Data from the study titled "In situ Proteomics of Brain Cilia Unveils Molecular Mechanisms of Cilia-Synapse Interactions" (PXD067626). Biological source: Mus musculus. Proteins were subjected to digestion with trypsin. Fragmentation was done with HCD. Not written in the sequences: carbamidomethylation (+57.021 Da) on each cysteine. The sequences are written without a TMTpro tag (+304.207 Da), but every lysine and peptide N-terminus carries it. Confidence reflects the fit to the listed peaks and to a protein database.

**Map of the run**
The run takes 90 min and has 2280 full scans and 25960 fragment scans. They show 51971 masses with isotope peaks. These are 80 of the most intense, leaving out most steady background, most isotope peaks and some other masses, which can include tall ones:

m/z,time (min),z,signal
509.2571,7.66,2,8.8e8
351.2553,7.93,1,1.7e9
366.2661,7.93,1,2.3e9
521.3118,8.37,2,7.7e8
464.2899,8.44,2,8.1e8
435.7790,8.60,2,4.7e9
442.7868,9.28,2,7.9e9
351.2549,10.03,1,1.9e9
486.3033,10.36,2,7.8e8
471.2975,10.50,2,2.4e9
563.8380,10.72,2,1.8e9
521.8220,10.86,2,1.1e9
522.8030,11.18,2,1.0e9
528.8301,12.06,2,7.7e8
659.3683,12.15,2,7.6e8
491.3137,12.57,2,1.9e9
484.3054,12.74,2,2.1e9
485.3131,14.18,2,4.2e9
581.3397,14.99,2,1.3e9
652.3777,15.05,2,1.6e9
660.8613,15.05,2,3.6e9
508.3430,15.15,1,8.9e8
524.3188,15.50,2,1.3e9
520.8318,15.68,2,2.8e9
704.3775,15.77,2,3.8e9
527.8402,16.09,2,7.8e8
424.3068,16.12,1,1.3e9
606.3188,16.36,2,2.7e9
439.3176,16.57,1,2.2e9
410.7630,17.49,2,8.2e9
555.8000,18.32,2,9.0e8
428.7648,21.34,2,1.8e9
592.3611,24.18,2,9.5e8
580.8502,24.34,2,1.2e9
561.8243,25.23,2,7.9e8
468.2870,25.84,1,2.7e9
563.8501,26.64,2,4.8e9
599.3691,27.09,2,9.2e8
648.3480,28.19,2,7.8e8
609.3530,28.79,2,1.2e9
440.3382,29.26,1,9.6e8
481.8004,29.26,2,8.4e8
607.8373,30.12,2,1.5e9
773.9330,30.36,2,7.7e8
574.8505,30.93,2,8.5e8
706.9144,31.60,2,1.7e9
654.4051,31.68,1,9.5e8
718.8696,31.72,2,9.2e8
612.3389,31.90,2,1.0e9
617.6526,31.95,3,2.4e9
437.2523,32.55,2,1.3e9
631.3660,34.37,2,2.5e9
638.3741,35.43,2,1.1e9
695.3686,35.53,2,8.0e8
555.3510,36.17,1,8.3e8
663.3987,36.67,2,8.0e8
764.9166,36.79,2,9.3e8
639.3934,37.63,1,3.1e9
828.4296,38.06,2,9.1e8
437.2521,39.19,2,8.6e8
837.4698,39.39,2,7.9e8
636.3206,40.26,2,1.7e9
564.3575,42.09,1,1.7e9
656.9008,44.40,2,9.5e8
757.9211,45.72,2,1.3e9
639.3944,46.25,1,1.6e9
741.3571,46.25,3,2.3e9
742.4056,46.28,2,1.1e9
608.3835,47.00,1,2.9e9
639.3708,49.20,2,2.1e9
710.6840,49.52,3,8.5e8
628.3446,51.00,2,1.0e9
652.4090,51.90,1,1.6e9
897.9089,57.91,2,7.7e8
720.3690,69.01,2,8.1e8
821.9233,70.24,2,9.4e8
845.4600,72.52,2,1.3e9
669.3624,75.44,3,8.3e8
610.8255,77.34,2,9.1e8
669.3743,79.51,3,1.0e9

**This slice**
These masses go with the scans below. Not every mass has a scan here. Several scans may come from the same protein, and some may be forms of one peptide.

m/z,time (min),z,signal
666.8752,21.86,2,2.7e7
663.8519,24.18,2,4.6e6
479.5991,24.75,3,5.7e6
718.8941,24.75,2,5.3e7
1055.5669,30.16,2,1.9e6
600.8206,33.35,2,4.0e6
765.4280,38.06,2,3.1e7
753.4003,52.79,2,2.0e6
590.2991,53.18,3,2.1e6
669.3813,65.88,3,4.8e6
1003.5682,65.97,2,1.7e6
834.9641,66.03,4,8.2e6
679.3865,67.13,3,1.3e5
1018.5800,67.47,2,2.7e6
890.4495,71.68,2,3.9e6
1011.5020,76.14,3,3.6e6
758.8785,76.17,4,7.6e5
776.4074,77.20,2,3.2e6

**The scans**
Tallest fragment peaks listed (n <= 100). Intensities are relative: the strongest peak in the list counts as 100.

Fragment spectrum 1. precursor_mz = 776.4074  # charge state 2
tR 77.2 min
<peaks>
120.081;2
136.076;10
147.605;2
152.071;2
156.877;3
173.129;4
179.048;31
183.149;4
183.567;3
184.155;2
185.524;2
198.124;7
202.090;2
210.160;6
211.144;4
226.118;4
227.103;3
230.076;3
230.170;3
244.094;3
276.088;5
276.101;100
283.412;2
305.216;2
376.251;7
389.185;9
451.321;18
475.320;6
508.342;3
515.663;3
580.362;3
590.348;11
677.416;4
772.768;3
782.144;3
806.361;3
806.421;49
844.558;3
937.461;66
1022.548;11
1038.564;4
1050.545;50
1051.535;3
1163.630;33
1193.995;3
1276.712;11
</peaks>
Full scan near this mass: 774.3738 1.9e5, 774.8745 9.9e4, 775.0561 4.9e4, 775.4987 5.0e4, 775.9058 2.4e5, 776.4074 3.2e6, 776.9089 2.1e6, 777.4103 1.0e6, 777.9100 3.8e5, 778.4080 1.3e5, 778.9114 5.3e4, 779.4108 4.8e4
Hits:
1. AVDTDMIILPC, 99%
Marked peaks:
y1	179.05
internal-LP-CO	183.15
internal-LP	211.14
y2	276.10
tag ion	305.22
b1	376.25
y3	389.19
b2	475.32
b3	590.35
b5	806.42
b6	937.46
a7	1022.55
b7	1050.55
b8	1163.63
b9	1276.71

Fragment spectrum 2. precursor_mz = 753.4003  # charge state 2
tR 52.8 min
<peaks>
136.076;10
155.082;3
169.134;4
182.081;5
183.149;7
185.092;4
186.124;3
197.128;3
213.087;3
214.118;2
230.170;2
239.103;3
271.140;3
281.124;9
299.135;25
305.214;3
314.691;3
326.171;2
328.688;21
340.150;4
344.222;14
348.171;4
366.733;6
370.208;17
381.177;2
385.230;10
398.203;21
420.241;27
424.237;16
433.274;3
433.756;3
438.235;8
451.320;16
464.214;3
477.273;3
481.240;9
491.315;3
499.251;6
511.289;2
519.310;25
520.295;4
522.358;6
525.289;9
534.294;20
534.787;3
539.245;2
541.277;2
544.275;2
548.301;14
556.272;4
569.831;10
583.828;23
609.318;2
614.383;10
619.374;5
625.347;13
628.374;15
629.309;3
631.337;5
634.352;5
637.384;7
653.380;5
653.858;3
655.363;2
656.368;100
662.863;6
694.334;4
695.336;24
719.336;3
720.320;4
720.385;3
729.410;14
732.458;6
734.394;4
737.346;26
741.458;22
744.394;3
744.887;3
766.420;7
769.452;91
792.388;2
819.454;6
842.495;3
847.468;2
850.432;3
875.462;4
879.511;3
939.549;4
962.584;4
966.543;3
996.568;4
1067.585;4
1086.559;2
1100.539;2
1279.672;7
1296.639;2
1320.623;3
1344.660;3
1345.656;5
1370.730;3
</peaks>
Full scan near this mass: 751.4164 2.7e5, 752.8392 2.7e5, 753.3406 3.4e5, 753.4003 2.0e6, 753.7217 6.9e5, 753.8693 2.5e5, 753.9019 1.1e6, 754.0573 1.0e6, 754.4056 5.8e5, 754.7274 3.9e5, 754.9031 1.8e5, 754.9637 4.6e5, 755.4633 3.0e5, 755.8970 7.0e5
Hits:
1. DVHIPSNVTGY, 99%
Marked peaks:
imm Y	136.08
y1	182.08
internal-PS	185.09
internal-NV-CO	186.12
internal-NV	214.12
y2	239.10
internal-PSN-H2O	281.12
internal-PSN	299.14
tag ion	305.21
y3	340.15
internal-PSNV	398.20
b1	420.24
b5++	433.76
b6++	477.27
a2	491.32
internal-PSNVT	499.25
b2	519.31
b7-H2O++	525.29
b7++	534.29
internal-PSNVTG	556.27
b8++	583.83
b9-H2O++	625.35
a3	628.37
b9++	634.35
b10-H2O++	653.86
b3	656.37
b10++	662.86
y7-H2O	719.34
y7-NH3	720.32
y7	737.35
a4	741.46
precursor-H2O++	744.39
precursor-NH3++	744.89
b4	769.45
y8	850.43
b7	1067.59
y10	1086.56

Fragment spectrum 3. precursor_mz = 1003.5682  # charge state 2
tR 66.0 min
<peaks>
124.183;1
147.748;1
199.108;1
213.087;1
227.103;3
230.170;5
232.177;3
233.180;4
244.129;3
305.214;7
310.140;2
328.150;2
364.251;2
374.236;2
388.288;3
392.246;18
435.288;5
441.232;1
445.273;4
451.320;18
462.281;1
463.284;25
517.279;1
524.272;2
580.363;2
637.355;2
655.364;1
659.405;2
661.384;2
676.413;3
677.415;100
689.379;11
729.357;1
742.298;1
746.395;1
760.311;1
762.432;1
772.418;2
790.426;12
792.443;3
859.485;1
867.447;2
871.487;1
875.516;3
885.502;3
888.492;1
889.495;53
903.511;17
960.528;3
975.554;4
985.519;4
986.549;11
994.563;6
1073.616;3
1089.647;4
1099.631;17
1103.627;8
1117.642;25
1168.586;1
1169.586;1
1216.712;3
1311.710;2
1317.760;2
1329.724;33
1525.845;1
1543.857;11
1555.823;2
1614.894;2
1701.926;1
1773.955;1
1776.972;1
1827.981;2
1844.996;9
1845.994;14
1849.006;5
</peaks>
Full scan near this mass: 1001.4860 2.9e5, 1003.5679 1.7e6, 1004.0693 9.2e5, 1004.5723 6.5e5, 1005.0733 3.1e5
Hits:
1. SAPETLTLPDPEK, 99%
Marked peaks:
internal-PE-CO	199.11
internal-PD	213.09
internal-PE	227.10
tag ion	305.21
internal-PDP	310.14
internal-PET	328.15
a1	364.25
b1	392.25
a2	435.29
internal-PETL	441.23
b2-H2O	445.27
y1	451.32
b2	463.28
y2	580.36
internal-PETLTL	655.36
y3-H2O	659.41
a4	661.38
y3	677.42
b4	689.38
a5	762.43
b5	790.43
y4	792.44
y5-H2O	871.49
a6	875.52
b6-H2O	885.50
y5	889.50
b6	903.51
b7-H2O	986.55
precursor-H2O++	994.56
a8	1089.65
b8-H2O	1099.63
y7	1103.63
b8	1117.64
y8	1216.71
b10-H2O	1311.71
y9	1317.76
b10	1329.72
y11-H2O	1525.85
y11	1543.86
b12	1555.82
y12	1614.89

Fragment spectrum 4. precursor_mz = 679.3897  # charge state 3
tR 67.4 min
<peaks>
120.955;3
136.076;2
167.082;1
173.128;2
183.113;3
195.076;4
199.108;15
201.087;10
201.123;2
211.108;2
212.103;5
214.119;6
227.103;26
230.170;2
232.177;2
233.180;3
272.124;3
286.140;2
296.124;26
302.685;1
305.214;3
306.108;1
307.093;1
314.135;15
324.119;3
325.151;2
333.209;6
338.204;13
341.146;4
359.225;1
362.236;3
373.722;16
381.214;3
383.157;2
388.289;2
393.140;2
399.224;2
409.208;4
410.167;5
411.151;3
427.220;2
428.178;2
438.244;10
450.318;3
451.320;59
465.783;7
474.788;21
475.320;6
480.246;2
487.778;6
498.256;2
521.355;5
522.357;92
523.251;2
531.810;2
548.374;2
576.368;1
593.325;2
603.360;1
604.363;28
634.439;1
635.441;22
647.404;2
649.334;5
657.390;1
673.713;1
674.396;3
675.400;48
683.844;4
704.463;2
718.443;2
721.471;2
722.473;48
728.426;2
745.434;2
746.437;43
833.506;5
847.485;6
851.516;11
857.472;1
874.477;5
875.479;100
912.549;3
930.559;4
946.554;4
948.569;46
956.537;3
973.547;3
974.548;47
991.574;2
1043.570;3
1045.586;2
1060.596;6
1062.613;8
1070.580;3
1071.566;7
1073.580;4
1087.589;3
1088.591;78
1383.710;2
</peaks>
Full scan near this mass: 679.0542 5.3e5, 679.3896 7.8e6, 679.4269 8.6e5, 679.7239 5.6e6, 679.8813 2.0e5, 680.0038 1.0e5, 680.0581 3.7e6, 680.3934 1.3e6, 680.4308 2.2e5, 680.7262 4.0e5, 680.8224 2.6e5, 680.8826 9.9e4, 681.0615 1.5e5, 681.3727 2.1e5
Hits:
1. GLEAAEVNPESLAK, 99%
Marked peaks:
internal-SL-CO	173.13
internal-SL-H2O	183.11
internal-PE-CO	199.11
internal-EA	201.09
internal-SL	201.12
internal-NP	212.10
internal-VN	214.12
internal-PE	227.10
internal-EAA	272.12
internal-PES-H2O	296.12
tag ion	305.21
internal-PES	314.14
internal-NPE	341.15
b1	362.24
internal-PESL	427.22
internal-NPES	428.18
y1	451.32
y6-H2O++	465.78
y6++	474.79
b2	475.32
internal-PESLA	498.26
y2	522.36
y7++	531.81
a3	576.37
b3	604.36
y3	635.44
a4	647.40
b4-H2O	657.39
precursor-NH3+++	673.71
b4	675.40
y4-H2O	704.46
a5	718.44
y4	722.47
b5-H2O	728.43
b5	746.44
y5-H2O	833.51
a6	847.49
y5	851.52
b6-H2O	857.47
b6	875.48
y6-H2O	930.56
a7	946.55
y6	948.57
b7-H2O	956.54
b7	974.55
y7-NH3	1045.59
a8	1060.60
y7	1062.61
b8-H2O	1070.58
b8-NH3	1071.57
b8	1088.59
b11-H2O	1383.71

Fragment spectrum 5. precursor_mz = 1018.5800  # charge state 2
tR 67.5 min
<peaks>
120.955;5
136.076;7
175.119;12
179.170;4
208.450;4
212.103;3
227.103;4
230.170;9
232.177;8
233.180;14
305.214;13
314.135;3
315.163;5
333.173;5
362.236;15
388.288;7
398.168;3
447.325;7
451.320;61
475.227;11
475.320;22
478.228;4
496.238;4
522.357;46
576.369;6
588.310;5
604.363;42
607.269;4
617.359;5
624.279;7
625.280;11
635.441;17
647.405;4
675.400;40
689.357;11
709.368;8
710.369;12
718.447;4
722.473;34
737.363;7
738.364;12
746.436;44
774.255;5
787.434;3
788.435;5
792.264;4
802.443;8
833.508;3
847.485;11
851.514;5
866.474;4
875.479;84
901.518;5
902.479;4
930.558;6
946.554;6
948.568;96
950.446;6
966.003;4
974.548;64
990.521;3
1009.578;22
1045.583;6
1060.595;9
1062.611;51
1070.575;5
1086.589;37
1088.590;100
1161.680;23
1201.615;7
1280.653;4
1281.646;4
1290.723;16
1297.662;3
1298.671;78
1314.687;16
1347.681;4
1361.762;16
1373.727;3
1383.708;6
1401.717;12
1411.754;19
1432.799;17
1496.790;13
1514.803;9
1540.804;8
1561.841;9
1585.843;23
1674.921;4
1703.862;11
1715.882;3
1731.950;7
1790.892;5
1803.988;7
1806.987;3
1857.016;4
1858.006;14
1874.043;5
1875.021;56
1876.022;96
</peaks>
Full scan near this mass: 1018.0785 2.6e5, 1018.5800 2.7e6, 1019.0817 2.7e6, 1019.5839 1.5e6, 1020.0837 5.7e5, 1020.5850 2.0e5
The same neutral mass as scan 4, in a different charge state and at about the same time. Recurring here: scan 4's b8, y1, y2, y3, y4, y5, y6 and y7.
Hits:
1. GLEAAEVNPESLAK, 99%
Marked peaks:
internal-NP	212.10
internal-PE	227.10
tag ion	305.21
internal-PES	314.14
b1	362.24
a2	447.33
y1	451.32
b2	475.32
y2	522.36
a3	576.37
b3	604.36
y3	635.44
a4	647.41
b4	675.40
a5	718.45
y4	722.47
b5	746.44
y5-H2O	833.51
a6	847.49
y5	851.51
b6	875.48
y6-H2O	930.56
a7	946.55
y6	948.57
b7	974.55
precursor-H2O++	1009.58
y7-NH3	1045.58
a8	1060.60
y7	1062.61
b8-H2O	1070.58
b8	1088.59
y8	1161.68
y9	1290.72
b10-NH3	1297.66
b10	1314.69
y10	1361.76
a11	1373.73
b11-H2O	1383.71
b11	1401.72
y11	1432.80
b12-H2O	1496.79
b12	1514.80
y12	1561.84
b13	1585.84
y13	1674.92

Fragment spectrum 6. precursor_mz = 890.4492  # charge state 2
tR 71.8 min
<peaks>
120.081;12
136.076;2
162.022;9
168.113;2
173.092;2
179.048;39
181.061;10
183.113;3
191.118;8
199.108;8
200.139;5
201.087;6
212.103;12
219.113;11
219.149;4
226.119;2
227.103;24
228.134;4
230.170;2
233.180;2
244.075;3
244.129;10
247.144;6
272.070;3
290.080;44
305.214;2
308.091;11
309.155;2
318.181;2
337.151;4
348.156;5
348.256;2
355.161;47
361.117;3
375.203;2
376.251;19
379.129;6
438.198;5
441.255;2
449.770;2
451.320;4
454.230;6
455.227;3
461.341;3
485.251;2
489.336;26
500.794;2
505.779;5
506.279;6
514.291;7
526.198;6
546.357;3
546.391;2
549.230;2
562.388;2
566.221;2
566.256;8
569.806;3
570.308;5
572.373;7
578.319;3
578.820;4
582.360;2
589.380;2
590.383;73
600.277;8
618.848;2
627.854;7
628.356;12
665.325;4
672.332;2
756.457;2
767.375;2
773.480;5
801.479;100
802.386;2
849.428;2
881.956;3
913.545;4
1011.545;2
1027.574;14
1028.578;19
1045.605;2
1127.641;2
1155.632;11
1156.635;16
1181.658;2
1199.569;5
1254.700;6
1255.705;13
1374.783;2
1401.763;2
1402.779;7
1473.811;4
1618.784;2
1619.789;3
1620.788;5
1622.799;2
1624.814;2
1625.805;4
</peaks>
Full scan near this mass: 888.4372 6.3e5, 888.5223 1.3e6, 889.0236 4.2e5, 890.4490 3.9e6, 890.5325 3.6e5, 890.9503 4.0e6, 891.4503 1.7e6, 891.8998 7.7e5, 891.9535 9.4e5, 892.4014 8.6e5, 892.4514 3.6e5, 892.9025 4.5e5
Hits:
1. AITPNPEQVFAEC, 99%
Marked peaks:
imm F	120.08
internal-AE-CO	173.09
y1	179.05
internal-FA-CO	191.12
internal-TP	199.11
internal-QV-CO	200.14
internal-AE	201.09
internal-PN	212.10
internal-FA	219.11
internal-VF-CO	219.15
internal-PE	227.10
internal-QV	228.13
internal-VF	247.14
y2-H2O	290.08
tag ion	305.21
y2	308.09
internal-PNP	309.16
internal-VFA	318.18
internal-PEQ-H2O	337.15
internal-FAE	348.16
a1	348.26
internal-PEQ	355.16
y3-H2O	361.12
internal-QVF	375.20
b1	376.25
y3	379.13
internal-PNPE	438.20
internal-PEQV	454.23
a2	461.34
b2	489.34
y4	526.20
a3	562.39
internal-PNPEQ	566.26
b3-H2O	572.37
b3	590.38
internal-PNPEQV	665.33
internal-PEQVFA	672.33
a5	773.48
b5	801.48
b7	1027.57
a8	1127.64
b8	1155.63
b9	1254.70
b10	1401.76

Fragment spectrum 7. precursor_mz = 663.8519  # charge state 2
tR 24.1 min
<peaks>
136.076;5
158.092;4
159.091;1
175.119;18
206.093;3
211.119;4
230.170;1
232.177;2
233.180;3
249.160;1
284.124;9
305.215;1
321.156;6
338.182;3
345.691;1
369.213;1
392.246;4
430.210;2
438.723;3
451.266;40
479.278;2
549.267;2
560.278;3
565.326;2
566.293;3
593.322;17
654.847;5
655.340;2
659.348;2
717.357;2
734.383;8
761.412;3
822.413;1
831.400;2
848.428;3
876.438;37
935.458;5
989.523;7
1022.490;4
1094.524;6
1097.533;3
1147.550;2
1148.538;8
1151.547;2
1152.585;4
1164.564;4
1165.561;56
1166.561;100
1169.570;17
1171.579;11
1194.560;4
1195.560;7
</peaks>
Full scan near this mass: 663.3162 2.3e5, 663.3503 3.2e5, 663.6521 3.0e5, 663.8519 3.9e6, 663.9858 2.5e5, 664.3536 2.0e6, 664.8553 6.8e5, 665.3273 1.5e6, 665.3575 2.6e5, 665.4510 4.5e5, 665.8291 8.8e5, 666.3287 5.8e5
Hits:
1. SSNPADIYR, 99%
Marked peaks:
imm Y	136.08
y1-NH3	158.09
y1	175.12
internal-PAD	284.12
tag ion	305.22
y2-NH3	321.16
y2	338.18
b1	392.25
y3	451.27
b2	479.28
y4-NH3	549.27
a3	565.33
y4	566.29
b3	593.32
precursor-H2O++	654.85
precursor-NH3++	655.34
y6-NH3	717.36
y6	734.38
b5	761.41
y7-NH3	831.40
y7	848.43
b6	876.44
y8	935.46
b7	989.52
b8	1152.59

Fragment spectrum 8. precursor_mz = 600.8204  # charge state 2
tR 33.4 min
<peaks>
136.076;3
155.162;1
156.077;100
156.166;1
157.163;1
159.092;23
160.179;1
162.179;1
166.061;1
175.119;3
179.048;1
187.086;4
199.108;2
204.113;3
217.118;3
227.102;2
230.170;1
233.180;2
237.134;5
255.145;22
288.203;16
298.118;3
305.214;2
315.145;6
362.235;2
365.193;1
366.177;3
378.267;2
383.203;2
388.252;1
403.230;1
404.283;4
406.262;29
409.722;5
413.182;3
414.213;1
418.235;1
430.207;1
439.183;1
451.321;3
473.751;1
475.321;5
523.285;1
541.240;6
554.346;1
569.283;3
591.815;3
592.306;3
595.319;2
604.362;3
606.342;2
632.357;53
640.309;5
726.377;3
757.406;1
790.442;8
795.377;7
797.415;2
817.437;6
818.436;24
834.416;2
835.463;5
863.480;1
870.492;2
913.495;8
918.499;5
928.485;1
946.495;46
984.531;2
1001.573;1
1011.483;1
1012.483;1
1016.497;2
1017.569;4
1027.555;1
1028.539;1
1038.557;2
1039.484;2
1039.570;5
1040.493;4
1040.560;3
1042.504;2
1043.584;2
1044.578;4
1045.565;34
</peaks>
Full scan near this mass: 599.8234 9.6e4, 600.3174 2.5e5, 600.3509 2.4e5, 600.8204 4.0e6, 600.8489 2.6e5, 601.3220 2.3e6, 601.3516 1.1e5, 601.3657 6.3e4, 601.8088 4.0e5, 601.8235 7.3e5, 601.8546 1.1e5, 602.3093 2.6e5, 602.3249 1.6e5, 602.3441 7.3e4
Hits:
1. TPEWQVH, 95%
Marked peaks:
y1	156.08
imm W	159.09
internal-PE-CO	199.11
internal-PE	227.10
y2-H2O	237.13
y2	255.15
tag ion	305.21
internal-WQ	315.15
y3-H2O	365.19
y3-NH3	366.18
a1	378.27
y3	383.20
b1	406.26
internal-PEW	413.18
internal-WQV	414.21
a2	475.32
internal-PEWQ	541.24
y4	569.28
precursor-H2O++	591.82
precursor-NH3++	592.31
a3	604.36
b3	632.36
internal-PEWQV	640.31
a4	790.44
y6	795.38
b4	818.44
a5	918.50
b5-H2O	928.49
b5	946.50
a6	1017.57
b6-H2O	1027.56
b6-NH3	1028.54
b6	1045.57

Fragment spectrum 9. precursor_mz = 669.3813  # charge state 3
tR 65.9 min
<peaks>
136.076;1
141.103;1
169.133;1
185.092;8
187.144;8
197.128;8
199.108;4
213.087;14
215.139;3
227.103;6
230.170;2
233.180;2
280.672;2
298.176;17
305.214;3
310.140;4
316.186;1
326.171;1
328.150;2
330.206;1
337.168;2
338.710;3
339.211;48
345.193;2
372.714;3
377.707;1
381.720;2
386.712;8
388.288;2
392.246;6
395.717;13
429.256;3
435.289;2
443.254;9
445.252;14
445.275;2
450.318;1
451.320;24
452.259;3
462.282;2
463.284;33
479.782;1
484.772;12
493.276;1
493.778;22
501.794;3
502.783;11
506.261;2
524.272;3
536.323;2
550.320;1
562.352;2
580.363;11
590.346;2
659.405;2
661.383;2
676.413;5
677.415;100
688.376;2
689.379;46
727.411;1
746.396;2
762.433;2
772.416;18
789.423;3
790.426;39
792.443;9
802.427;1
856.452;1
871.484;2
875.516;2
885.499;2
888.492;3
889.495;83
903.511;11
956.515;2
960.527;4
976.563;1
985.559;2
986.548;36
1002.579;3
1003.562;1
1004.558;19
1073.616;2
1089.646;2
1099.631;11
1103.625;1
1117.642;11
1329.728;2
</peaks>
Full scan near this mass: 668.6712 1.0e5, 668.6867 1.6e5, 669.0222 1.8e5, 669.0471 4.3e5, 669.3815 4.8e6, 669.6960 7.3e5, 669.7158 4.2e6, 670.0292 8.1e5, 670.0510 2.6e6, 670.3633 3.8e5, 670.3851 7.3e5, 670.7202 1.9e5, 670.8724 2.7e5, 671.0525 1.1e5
Same neutral mass as scan 3, in a different charge state and at about the same time. Recurring here: that scan's b8, b10, y1, y2, y3, y4, y5 and y7.
Hits:
1. SAPETLTLPDPEK, 99%
Marked peaks:
internal-PD-CO	185.09
internal-TL-CO	187.14
internal-TL-H2O	197.13
internal-PE-CO	199.11
internal-PD	213.09
internal-TL	215.14
internal-PE	227.10
internal-TLT-H2O	298.18
tag ion	305.21
internal-PDP	310.14
internal-TLT	316.19
internal-LPD	326.17
internal-PET	328.15
y3-H2O++	330.21
y3++	339.21
b1	392.25
a2	435.29
y5++	445.25
b2-H2O	445.28
y1	451.32
b2	463.28
y6-NH3++	493.28
y6++	501.79
y2-H2O	562.35
y2	580.36
y3-H2O	659.41
a4	661.38
y3	677.42
b4	689.38
a5	762.43
b5	790.43
y4	792.44
y5-H2O	871.48
a6	875.52
b6-H2O	885.50
y5	889.50
b6	903.51
a7	976.56
y6-NH3	985.56
b7-H2O	986.55
y6	1002.58
precursor++	1003.56
b7	1004.56
a8	1089.65
b8-H2O	1099.63
y7	1103.63
b8	1117.64
b10	1329.73

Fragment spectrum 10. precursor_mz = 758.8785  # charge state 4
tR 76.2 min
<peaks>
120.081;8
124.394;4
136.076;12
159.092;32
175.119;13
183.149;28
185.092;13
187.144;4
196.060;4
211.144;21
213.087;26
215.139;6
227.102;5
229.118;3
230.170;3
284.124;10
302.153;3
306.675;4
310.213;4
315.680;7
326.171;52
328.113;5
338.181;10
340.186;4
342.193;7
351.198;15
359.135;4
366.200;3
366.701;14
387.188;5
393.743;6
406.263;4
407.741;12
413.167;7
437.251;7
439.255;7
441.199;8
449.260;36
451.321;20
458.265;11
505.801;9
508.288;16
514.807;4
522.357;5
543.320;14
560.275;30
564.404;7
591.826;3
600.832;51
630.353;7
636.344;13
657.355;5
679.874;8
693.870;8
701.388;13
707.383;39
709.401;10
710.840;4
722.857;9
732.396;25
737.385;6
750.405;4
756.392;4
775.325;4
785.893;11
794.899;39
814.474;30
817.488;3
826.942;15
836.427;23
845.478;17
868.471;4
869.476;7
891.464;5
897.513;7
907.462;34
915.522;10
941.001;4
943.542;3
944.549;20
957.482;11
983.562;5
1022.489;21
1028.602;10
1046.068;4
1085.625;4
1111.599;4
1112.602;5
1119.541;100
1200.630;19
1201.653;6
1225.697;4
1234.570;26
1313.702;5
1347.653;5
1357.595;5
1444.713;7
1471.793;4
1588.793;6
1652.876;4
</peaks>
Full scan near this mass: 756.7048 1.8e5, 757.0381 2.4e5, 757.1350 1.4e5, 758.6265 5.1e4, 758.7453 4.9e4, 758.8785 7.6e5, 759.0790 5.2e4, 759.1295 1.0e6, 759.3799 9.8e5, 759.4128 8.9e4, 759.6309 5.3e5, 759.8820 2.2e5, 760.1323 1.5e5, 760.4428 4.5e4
Hits:
1. THSAITLGDWSDPLDPDAEAQAVYR, 99%
Marked peaks:
imm Y	136.08
imm W	159.09
y1	175.12
internal-PL-CO	183.15
internal-DP-CO	185.09
internal-IT-CO	187.14
internal-PL	211.14
internal-DP	213.09
internal-IT	215.14
internal-LD	229.12
internal-PDA	284.12
b3-H2O++	306.68
b3++	315.68
internal-DPL	326.17
internal-DPD	328.11
y2	338.18
b4-H2O++	342.19
b4++	351.20
internal-GDW	359.14
internal-TLGD	387.19
b1	406.26
b5++	407.74
internal-PDAE	413.17
y3	437.25
internal-DPLD	441.20
b6-H2O++	449.26
b6++	458.27
b7-H2O++	505.80
y4	508.29
b7++	514.81
b2	543.32
y10++	560.28
b9-H2O++	591.83
b9++	600.83
b3	630.35
y5	636.34
b10++	693.87
b4	701.39
y6	707.38
y13++	722.86
b11++	737.39
b12-H2O++	785.89
b12++	794.90
b5	814.47
y7	836.43
b6-H2O	897.51
y8	907.46
b6	915.52
b15++	957.48
y9	1022.49
b7	1028.60
b8	1085.63
y10	1119.54
y11	1234.57
y12	1347.65
y13	1444.71
b12	1588.79

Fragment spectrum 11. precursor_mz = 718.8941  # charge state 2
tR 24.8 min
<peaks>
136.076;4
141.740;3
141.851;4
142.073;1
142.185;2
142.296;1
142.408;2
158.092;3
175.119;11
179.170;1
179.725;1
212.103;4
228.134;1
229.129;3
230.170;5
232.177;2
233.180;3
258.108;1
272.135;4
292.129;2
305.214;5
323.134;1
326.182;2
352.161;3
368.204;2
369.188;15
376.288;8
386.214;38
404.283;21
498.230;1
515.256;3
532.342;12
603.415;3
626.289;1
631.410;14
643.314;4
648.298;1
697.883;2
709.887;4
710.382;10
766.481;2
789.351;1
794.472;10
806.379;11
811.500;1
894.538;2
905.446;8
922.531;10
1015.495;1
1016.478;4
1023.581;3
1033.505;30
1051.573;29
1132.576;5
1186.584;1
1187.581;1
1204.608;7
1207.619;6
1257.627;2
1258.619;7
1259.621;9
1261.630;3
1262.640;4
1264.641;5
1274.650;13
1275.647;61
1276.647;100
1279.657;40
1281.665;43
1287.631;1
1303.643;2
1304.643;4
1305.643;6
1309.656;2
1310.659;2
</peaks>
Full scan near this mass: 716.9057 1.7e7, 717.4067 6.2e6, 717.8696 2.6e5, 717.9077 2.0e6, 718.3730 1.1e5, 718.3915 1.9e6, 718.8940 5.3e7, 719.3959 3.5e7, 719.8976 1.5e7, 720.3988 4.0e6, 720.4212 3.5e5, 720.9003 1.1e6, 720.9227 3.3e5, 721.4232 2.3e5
Hits:
1. VQVYQEPNR, 99%
Marked peaks:
imm Y	136.08
y1-NH3	158.09
y1	175.12
internal-PN	212.10
internal-QV	228.13
internal-QE	258.11
y2-NH3	272.14
internal-YQ	292.13
tag ion	305.21
y3-H2O	368.20
y3-NH3	369.19
a1	376.29
y3	386.21
b1	404.28
y4-NH3	498.23
y4	515.26
b2	532.34
a3	603.42
y5-NH3	626.29
b3	631.41
y5	643.31
precursor-H2O++	709.89
precursor-NH3++	710.38
a4	766.48
y6-NH3	789.35
b4	794.47
y6	806.38
a5	894.54
y7	905.45
b5	922.53
y8-H2O	1015.50
y8-NH3	1016.48
a6	1023.58
y8	1033.51
b6	1051.57

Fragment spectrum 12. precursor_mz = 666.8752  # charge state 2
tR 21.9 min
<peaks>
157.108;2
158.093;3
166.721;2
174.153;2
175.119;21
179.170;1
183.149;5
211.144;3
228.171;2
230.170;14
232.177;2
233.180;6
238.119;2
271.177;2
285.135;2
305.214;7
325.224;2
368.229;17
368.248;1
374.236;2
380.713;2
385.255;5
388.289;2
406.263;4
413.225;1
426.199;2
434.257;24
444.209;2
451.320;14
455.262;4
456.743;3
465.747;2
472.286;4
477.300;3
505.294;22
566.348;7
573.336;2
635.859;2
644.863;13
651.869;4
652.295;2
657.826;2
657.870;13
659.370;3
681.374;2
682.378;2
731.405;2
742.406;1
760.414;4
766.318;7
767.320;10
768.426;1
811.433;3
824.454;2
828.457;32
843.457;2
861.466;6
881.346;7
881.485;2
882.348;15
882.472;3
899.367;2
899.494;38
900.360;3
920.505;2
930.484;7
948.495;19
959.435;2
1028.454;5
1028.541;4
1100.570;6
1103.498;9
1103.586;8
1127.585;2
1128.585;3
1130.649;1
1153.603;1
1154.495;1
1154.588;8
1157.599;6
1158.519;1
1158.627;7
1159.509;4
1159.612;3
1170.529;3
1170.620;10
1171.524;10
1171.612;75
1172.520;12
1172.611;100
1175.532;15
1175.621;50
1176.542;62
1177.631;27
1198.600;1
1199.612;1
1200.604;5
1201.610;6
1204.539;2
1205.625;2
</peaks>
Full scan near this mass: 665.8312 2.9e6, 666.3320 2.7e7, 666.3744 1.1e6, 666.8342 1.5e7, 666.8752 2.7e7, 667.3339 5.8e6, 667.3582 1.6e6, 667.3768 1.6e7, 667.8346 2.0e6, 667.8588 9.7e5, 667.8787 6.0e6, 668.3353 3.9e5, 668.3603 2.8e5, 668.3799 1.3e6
Hits:
1. EAPGTTSPLR, 99%
Marked peaks:
y1-H2O	157.11
y1-NH3	158.09
y1	175.12
y2-NH3	271.18
tag ion	305.21
y3-NH3	368.23
y3	385.26
a1	406.26
b1	434.26
internal-PGTTS	444.21
y4-NH3	455.26
y4	472.29
a2	477.30
b2	505.29
y5	573.34
precursor-H2O++	657.87
b4	659.37
y7	731.41
b5-H2O	742.41
b5	760.41
y8-NH3	811.43
y8	828.46
b6-H2O	843.46
b6	861.47
y9-H2O	881.49
y9-NH3	882.47
y9	899.49
a7	920.51
b7-H2O	930.48
b7	948.50
b9	1158.63

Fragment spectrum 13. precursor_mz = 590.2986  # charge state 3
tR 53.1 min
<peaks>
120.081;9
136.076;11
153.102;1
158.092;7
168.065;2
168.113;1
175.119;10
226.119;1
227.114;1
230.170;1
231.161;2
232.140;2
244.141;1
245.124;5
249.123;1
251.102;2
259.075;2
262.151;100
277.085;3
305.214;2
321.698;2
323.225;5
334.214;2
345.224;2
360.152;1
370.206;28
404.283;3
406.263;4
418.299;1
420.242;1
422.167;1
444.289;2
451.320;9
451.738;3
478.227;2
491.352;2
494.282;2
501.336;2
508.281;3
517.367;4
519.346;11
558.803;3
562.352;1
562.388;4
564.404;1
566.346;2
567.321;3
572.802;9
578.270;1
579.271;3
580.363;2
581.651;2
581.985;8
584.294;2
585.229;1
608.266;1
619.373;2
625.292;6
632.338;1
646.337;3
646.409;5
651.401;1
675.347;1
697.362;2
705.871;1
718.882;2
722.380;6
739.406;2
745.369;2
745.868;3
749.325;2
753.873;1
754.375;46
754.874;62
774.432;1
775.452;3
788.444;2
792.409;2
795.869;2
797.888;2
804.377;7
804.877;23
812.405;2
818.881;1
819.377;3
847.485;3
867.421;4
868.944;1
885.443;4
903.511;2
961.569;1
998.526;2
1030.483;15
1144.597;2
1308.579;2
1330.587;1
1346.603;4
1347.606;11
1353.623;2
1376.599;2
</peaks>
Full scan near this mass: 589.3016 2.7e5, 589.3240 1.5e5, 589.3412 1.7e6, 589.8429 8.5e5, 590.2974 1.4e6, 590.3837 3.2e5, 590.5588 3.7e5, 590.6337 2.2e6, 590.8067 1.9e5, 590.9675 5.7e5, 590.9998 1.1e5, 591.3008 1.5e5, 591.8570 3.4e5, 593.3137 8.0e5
Hits:
1. RYDYLEFTDSR, 99%
Marked peaks:
imm F	120.08
imm Y	136.08
y1-NH3	158.09
y1	175.12
b1++	231.16
y2-H2O	244.14
y2-NH3	245.12
internal-FT	249.12
y2	262.15
tag ion	305.21
y3-NH3	360.15
b3++	370.21
b4++	451.74
y4	478.23
b5++	508.28
b6++	572.80
precursor-H2O+++	584.29
y5-NH3	608.27
y5	625.29
b7++	646.34
b3-NH3	722.38
b3	739.41
b9-H2O++	745.37
b9-H2O++ isotope	745.87
b9++	754.38
b9++ isotope	754.87
b10++	797.89
y7	867.42
b4-NH3	885.44
b5-NH3	998.53
y8	1030.48
b6	1144.60
y10	1308.58

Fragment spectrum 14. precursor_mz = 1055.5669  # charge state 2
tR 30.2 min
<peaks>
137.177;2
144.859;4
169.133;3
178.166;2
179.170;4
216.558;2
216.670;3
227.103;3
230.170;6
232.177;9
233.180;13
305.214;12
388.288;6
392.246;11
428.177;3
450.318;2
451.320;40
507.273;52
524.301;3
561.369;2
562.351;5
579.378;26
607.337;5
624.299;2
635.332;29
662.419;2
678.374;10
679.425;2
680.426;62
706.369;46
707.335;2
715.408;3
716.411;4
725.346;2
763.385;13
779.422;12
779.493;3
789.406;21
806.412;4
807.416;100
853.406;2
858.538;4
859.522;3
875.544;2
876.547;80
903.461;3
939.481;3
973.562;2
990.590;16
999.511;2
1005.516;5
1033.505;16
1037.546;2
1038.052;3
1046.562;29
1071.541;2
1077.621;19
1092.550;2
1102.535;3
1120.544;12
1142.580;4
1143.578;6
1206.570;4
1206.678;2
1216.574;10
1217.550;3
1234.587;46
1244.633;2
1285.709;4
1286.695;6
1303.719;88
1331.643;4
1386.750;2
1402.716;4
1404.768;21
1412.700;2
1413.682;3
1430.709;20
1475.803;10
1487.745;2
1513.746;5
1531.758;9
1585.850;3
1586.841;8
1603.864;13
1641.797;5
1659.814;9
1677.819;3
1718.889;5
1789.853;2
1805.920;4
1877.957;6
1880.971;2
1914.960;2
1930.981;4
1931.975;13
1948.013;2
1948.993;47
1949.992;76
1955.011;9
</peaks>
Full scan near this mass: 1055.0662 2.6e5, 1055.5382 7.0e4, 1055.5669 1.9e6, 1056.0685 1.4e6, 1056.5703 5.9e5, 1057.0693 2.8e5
Hits:
1. SDQATPESNPVTQK, 99%
Marked peaks:
internal-PE	227.10
tag ion	305.21
b1	392.25
internal-PESN	428.18
y1	451.32
b2	507.27
y2-H2O	561.37
y2-NH3	562.35
y2	579.38
a3	607.34
internal-PESNPV	624.30
b3	635.33
y3-H2O	662.42
a4	678.37
y3	680.43
b4	706.37
a5	779.42
y4	779.49
b5-H2O	789.41
b5	807.42
y5-H2O	858.54
y5-NH3	859.52
y5	876.55
y6-NH3	973.56
y6	990.59
a7	1005.52
b7	1033.51
precursor-H2O++	1046.56
y7	1077.62
a8	1092.55
b8-H2O	1102.54
b8	1120.54
b9-H2O	1216.57
b9-NH3	1217.55
b9	1234.59
y9-H2O	1285.71
y9-NH3	1286.70
y9	1303.72
b10	1331.64
y10-H2O	1386.75
a11	1402.72
y10	1404.77
b11-H2O	1412.70
b11-NH3	1413.68
b11	1430.71
y11	1475.80
b12-H2O	1513.75
b12	1531.76
y12-H2O	1585.85
y12-NH3	1586.84
y12	1603.86
b13-H2O	1641.80
b13	1659.81
y13	1718.89

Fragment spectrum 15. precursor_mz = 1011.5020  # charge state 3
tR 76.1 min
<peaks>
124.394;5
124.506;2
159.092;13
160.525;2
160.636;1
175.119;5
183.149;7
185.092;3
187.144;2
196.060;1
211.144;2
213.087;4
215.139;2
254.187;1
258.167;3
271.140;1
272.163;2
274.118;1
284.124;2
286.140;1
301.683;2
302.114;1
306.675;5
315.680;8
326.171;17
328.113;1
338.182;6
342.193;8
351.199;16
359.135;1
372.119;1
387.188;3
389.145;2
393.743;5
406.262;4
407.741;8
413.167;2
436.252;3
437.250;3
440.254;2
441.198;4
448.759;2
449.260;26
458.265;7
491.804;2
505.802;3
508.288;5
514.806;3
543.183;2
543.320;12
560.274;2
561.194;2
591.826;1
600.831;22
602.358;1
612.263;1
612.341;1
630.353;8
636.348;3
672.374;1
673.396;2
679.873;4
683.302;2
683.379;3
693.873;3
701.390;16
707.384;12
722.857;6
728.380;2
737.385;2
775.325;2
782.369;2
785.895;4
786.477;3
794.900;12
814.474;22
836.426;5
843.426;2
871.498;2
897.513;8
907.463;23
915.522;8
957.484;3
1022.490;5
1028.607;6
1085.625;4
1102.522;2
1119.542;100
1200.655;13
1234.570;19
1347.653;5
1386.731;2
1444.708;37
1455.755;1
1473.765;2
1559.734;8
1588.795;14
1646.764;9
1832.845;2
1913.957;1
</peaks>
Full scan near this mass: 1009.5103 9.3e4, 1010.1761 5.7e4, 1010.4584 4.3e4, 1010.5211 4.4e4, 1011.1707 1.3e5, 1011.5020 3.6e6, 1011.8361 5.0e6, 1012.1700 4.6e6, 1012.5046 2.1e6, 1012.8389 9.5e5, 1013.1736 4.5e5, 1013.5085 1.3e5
Same neutral mass as scan 10, at another charge and at about the same time. Shared peaks include that scan's y8, y9, y10, y10++, y11, y12, y13 and y13++.
Hits:
1. THSAITLGDWSDPLDPDAEAQAVYR, 99%
Marked peaks:
imm W	159.09
y1	175.12
internal-PL-CO	183.15
internal-DP-CO	185.09
internal-IT-CO	187.14
internal-PL	211.14
internal-DP	213.09
internal-IT	215.14
internal-AQA	271.14
b2++	272.16
internal-WS	274.12
internal-PDA	284.12
internal-LGD	286.14
internal-DW	302.11
b3-H2O++	306.68
b3++	315.68
internal-DPL	326.17
internal-DPD	328.11
y2	338.18
b4-H2O++	342.19
b4++	351.20
internal-GDW	359.14
internal-TLGD	387.19
internal-DWS	389.15
b1	406.26
b5++	407.74
internal-PDAE	413.17
y3	437.25
internal-DPLD	441.20
b6-H2O++	449.26
b6++	458.27
b7-H2O++	505.80
y4	508.29
b7++	514.81
b2	543.32
y10++	560.27
b9-H2O++	591.83
b9++	600.83
a3	602.36
internal-PDAEAQ	612.26
b3-H2O	612.34
b3	630.35
y5	636.35
a4	673.40
b4-H2O	683.38
b10++	693.87
b4	701.39
y6	707.38
y13++	722.86
b11-H2O++	728.38
b11++	737.39
b12-H2O++	785.90
a5	786.48
b12++	794.90
b5	814.47
y7	836.43
b13++	843.43
b6-H2O	897.51
y8	907.46
b6	915.52
b15++	957.48
y9	1022.49
b7	1028.61
b8	1085.63
y10-NH3	1102.52
y10	1119.54
b9	1200.66
y11	1234.57
y12	1347.65
b10	1386.73
y13	1444.71
b11-H2O	1455.76
b11	1473.77
y14	1559.73
b12	1588.80
y15	1646.76
y16	1832.85
b15	1913.96

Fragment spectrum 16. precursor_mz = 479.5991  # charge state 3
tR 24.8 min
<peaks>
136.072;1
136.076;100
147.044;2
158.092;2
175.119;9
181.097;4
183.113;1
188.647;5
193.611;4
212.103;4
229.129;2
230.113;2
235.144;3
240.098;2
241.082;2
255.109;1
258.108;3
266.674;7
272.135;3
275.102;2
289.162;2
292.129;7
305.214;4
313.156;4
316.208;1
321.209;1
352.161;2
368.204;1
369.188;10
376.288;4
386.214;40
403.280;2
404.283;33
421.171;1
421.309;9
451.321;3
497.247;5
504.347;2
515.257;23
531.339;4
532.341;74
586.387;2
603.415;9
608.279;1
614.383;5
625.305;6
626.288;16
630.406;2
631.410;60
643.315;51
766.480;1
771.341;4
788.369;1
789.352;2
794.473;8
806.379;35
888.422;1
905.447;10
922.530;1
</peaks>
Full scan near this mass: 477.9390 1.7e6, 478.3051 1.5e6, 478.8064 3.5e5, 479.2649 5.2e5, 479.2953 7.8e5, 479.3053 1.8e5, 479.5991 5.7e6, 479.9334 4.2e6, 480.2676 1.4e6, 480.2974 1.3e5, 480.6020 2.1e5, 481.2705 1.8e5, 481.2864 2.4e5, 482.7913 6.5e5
Same neutral mass as scan 11, in a different charge state and at about the same time. Recurring here: that scan's b4, b5, y1, y3, y4, y5, y6 and y7.
Hits:
1. VQVYQEPNR, 99%
Marked peaks:
imm Y	136.08
y1-NH3	158.09
y1	175.12
y3++	193.61
internal-PN	212.10
internal-QE-CO	230.11
internal-QE-H2O	240.10
internal-QE	258.11
y2-NH3	272.14
y2	289.16
internal-YQ	292.13
tag ion	305.21
y5-H2O++	313.16
y3-H2O	368.20
y3-NH3	369.19
a1	376.29
y3	386.21
b1	404.28
internal-YQE	421.17
y4-H2O	497.25
a2	504.35
y4	515.26
b2	532.34
a3	603.42
b3-NH3	614.38
y5-H2O	625.31
y5-NH3	626.29
b3	631.41
y5	643.32
a4	766.48
y6-H2O	788.37
y6-NH3	789.35
b4	794.47
y6	806.38
y7-NH3	888.42
y7	905.45
b5	922.53

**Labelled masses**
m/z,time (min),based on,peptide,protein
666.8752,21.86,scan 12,EAPGTTSPLR,Rasal1
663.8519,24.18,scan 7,SSNPADIYR,Zzef1
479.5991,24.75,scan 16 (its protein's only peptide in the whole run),VQVYQEPNR,Prpsap2 (rests on one peptide)
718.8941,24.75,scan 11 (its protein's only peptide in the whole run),VQVYQEPNR,Prpsap2 (rests on one peptide)
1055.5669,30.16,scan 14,SDQATPESNPVTQK,Zzef1
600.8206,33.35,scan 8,TPEWQVH,Rasal1
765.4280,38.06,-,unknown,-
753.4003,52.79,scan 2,DVHIPSNVTGY,Zzef1
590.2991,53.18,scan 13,RYDYLEFTDSR,Zzef1
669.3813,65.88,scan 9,SAPETLTLPDPEK,Pitpnc1
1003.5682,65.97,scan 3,SAPETLTLPDPEK,Pitpnc1
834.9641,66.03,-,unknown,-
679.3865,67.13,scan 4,GLEAAEVNPESLAK,Zzef1
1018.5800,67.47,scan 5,GLEAAEVNPESLAK,Zzef1
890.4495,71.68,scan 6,AITPNPEQVFAEC,Zzef1
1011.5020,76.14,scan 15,THSAITLGDWSDPLDPDAEAQAVYR,Rasal1
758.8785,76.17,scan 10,THSAITLGDWSDPLDPDAEAQAVYR,Rasal1
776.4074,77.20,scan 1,AVDTDMIILPC,Zzef1

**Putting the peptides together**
- Scans 1, 2, 4, 5, 6, 7, 13 and 14: 7 peptides of Zinc finger ZZ-type and EF-hand domain-containing protein 1 (Zzef1, Q5SSH7). These scans cover residues 259-267, 333-343, 1134-1144, 1405-1418, 2064-2076, 2499-2509 and 2516-2529 of its 2924 residues.
- Scans 8, 10, 12 and 15: 3 peptides of RasGAP-activating-like protein 1 (Rasal1, Q9Z268). These scans cover residues 188-197, 605-611 and 707-731 of its 799 residues.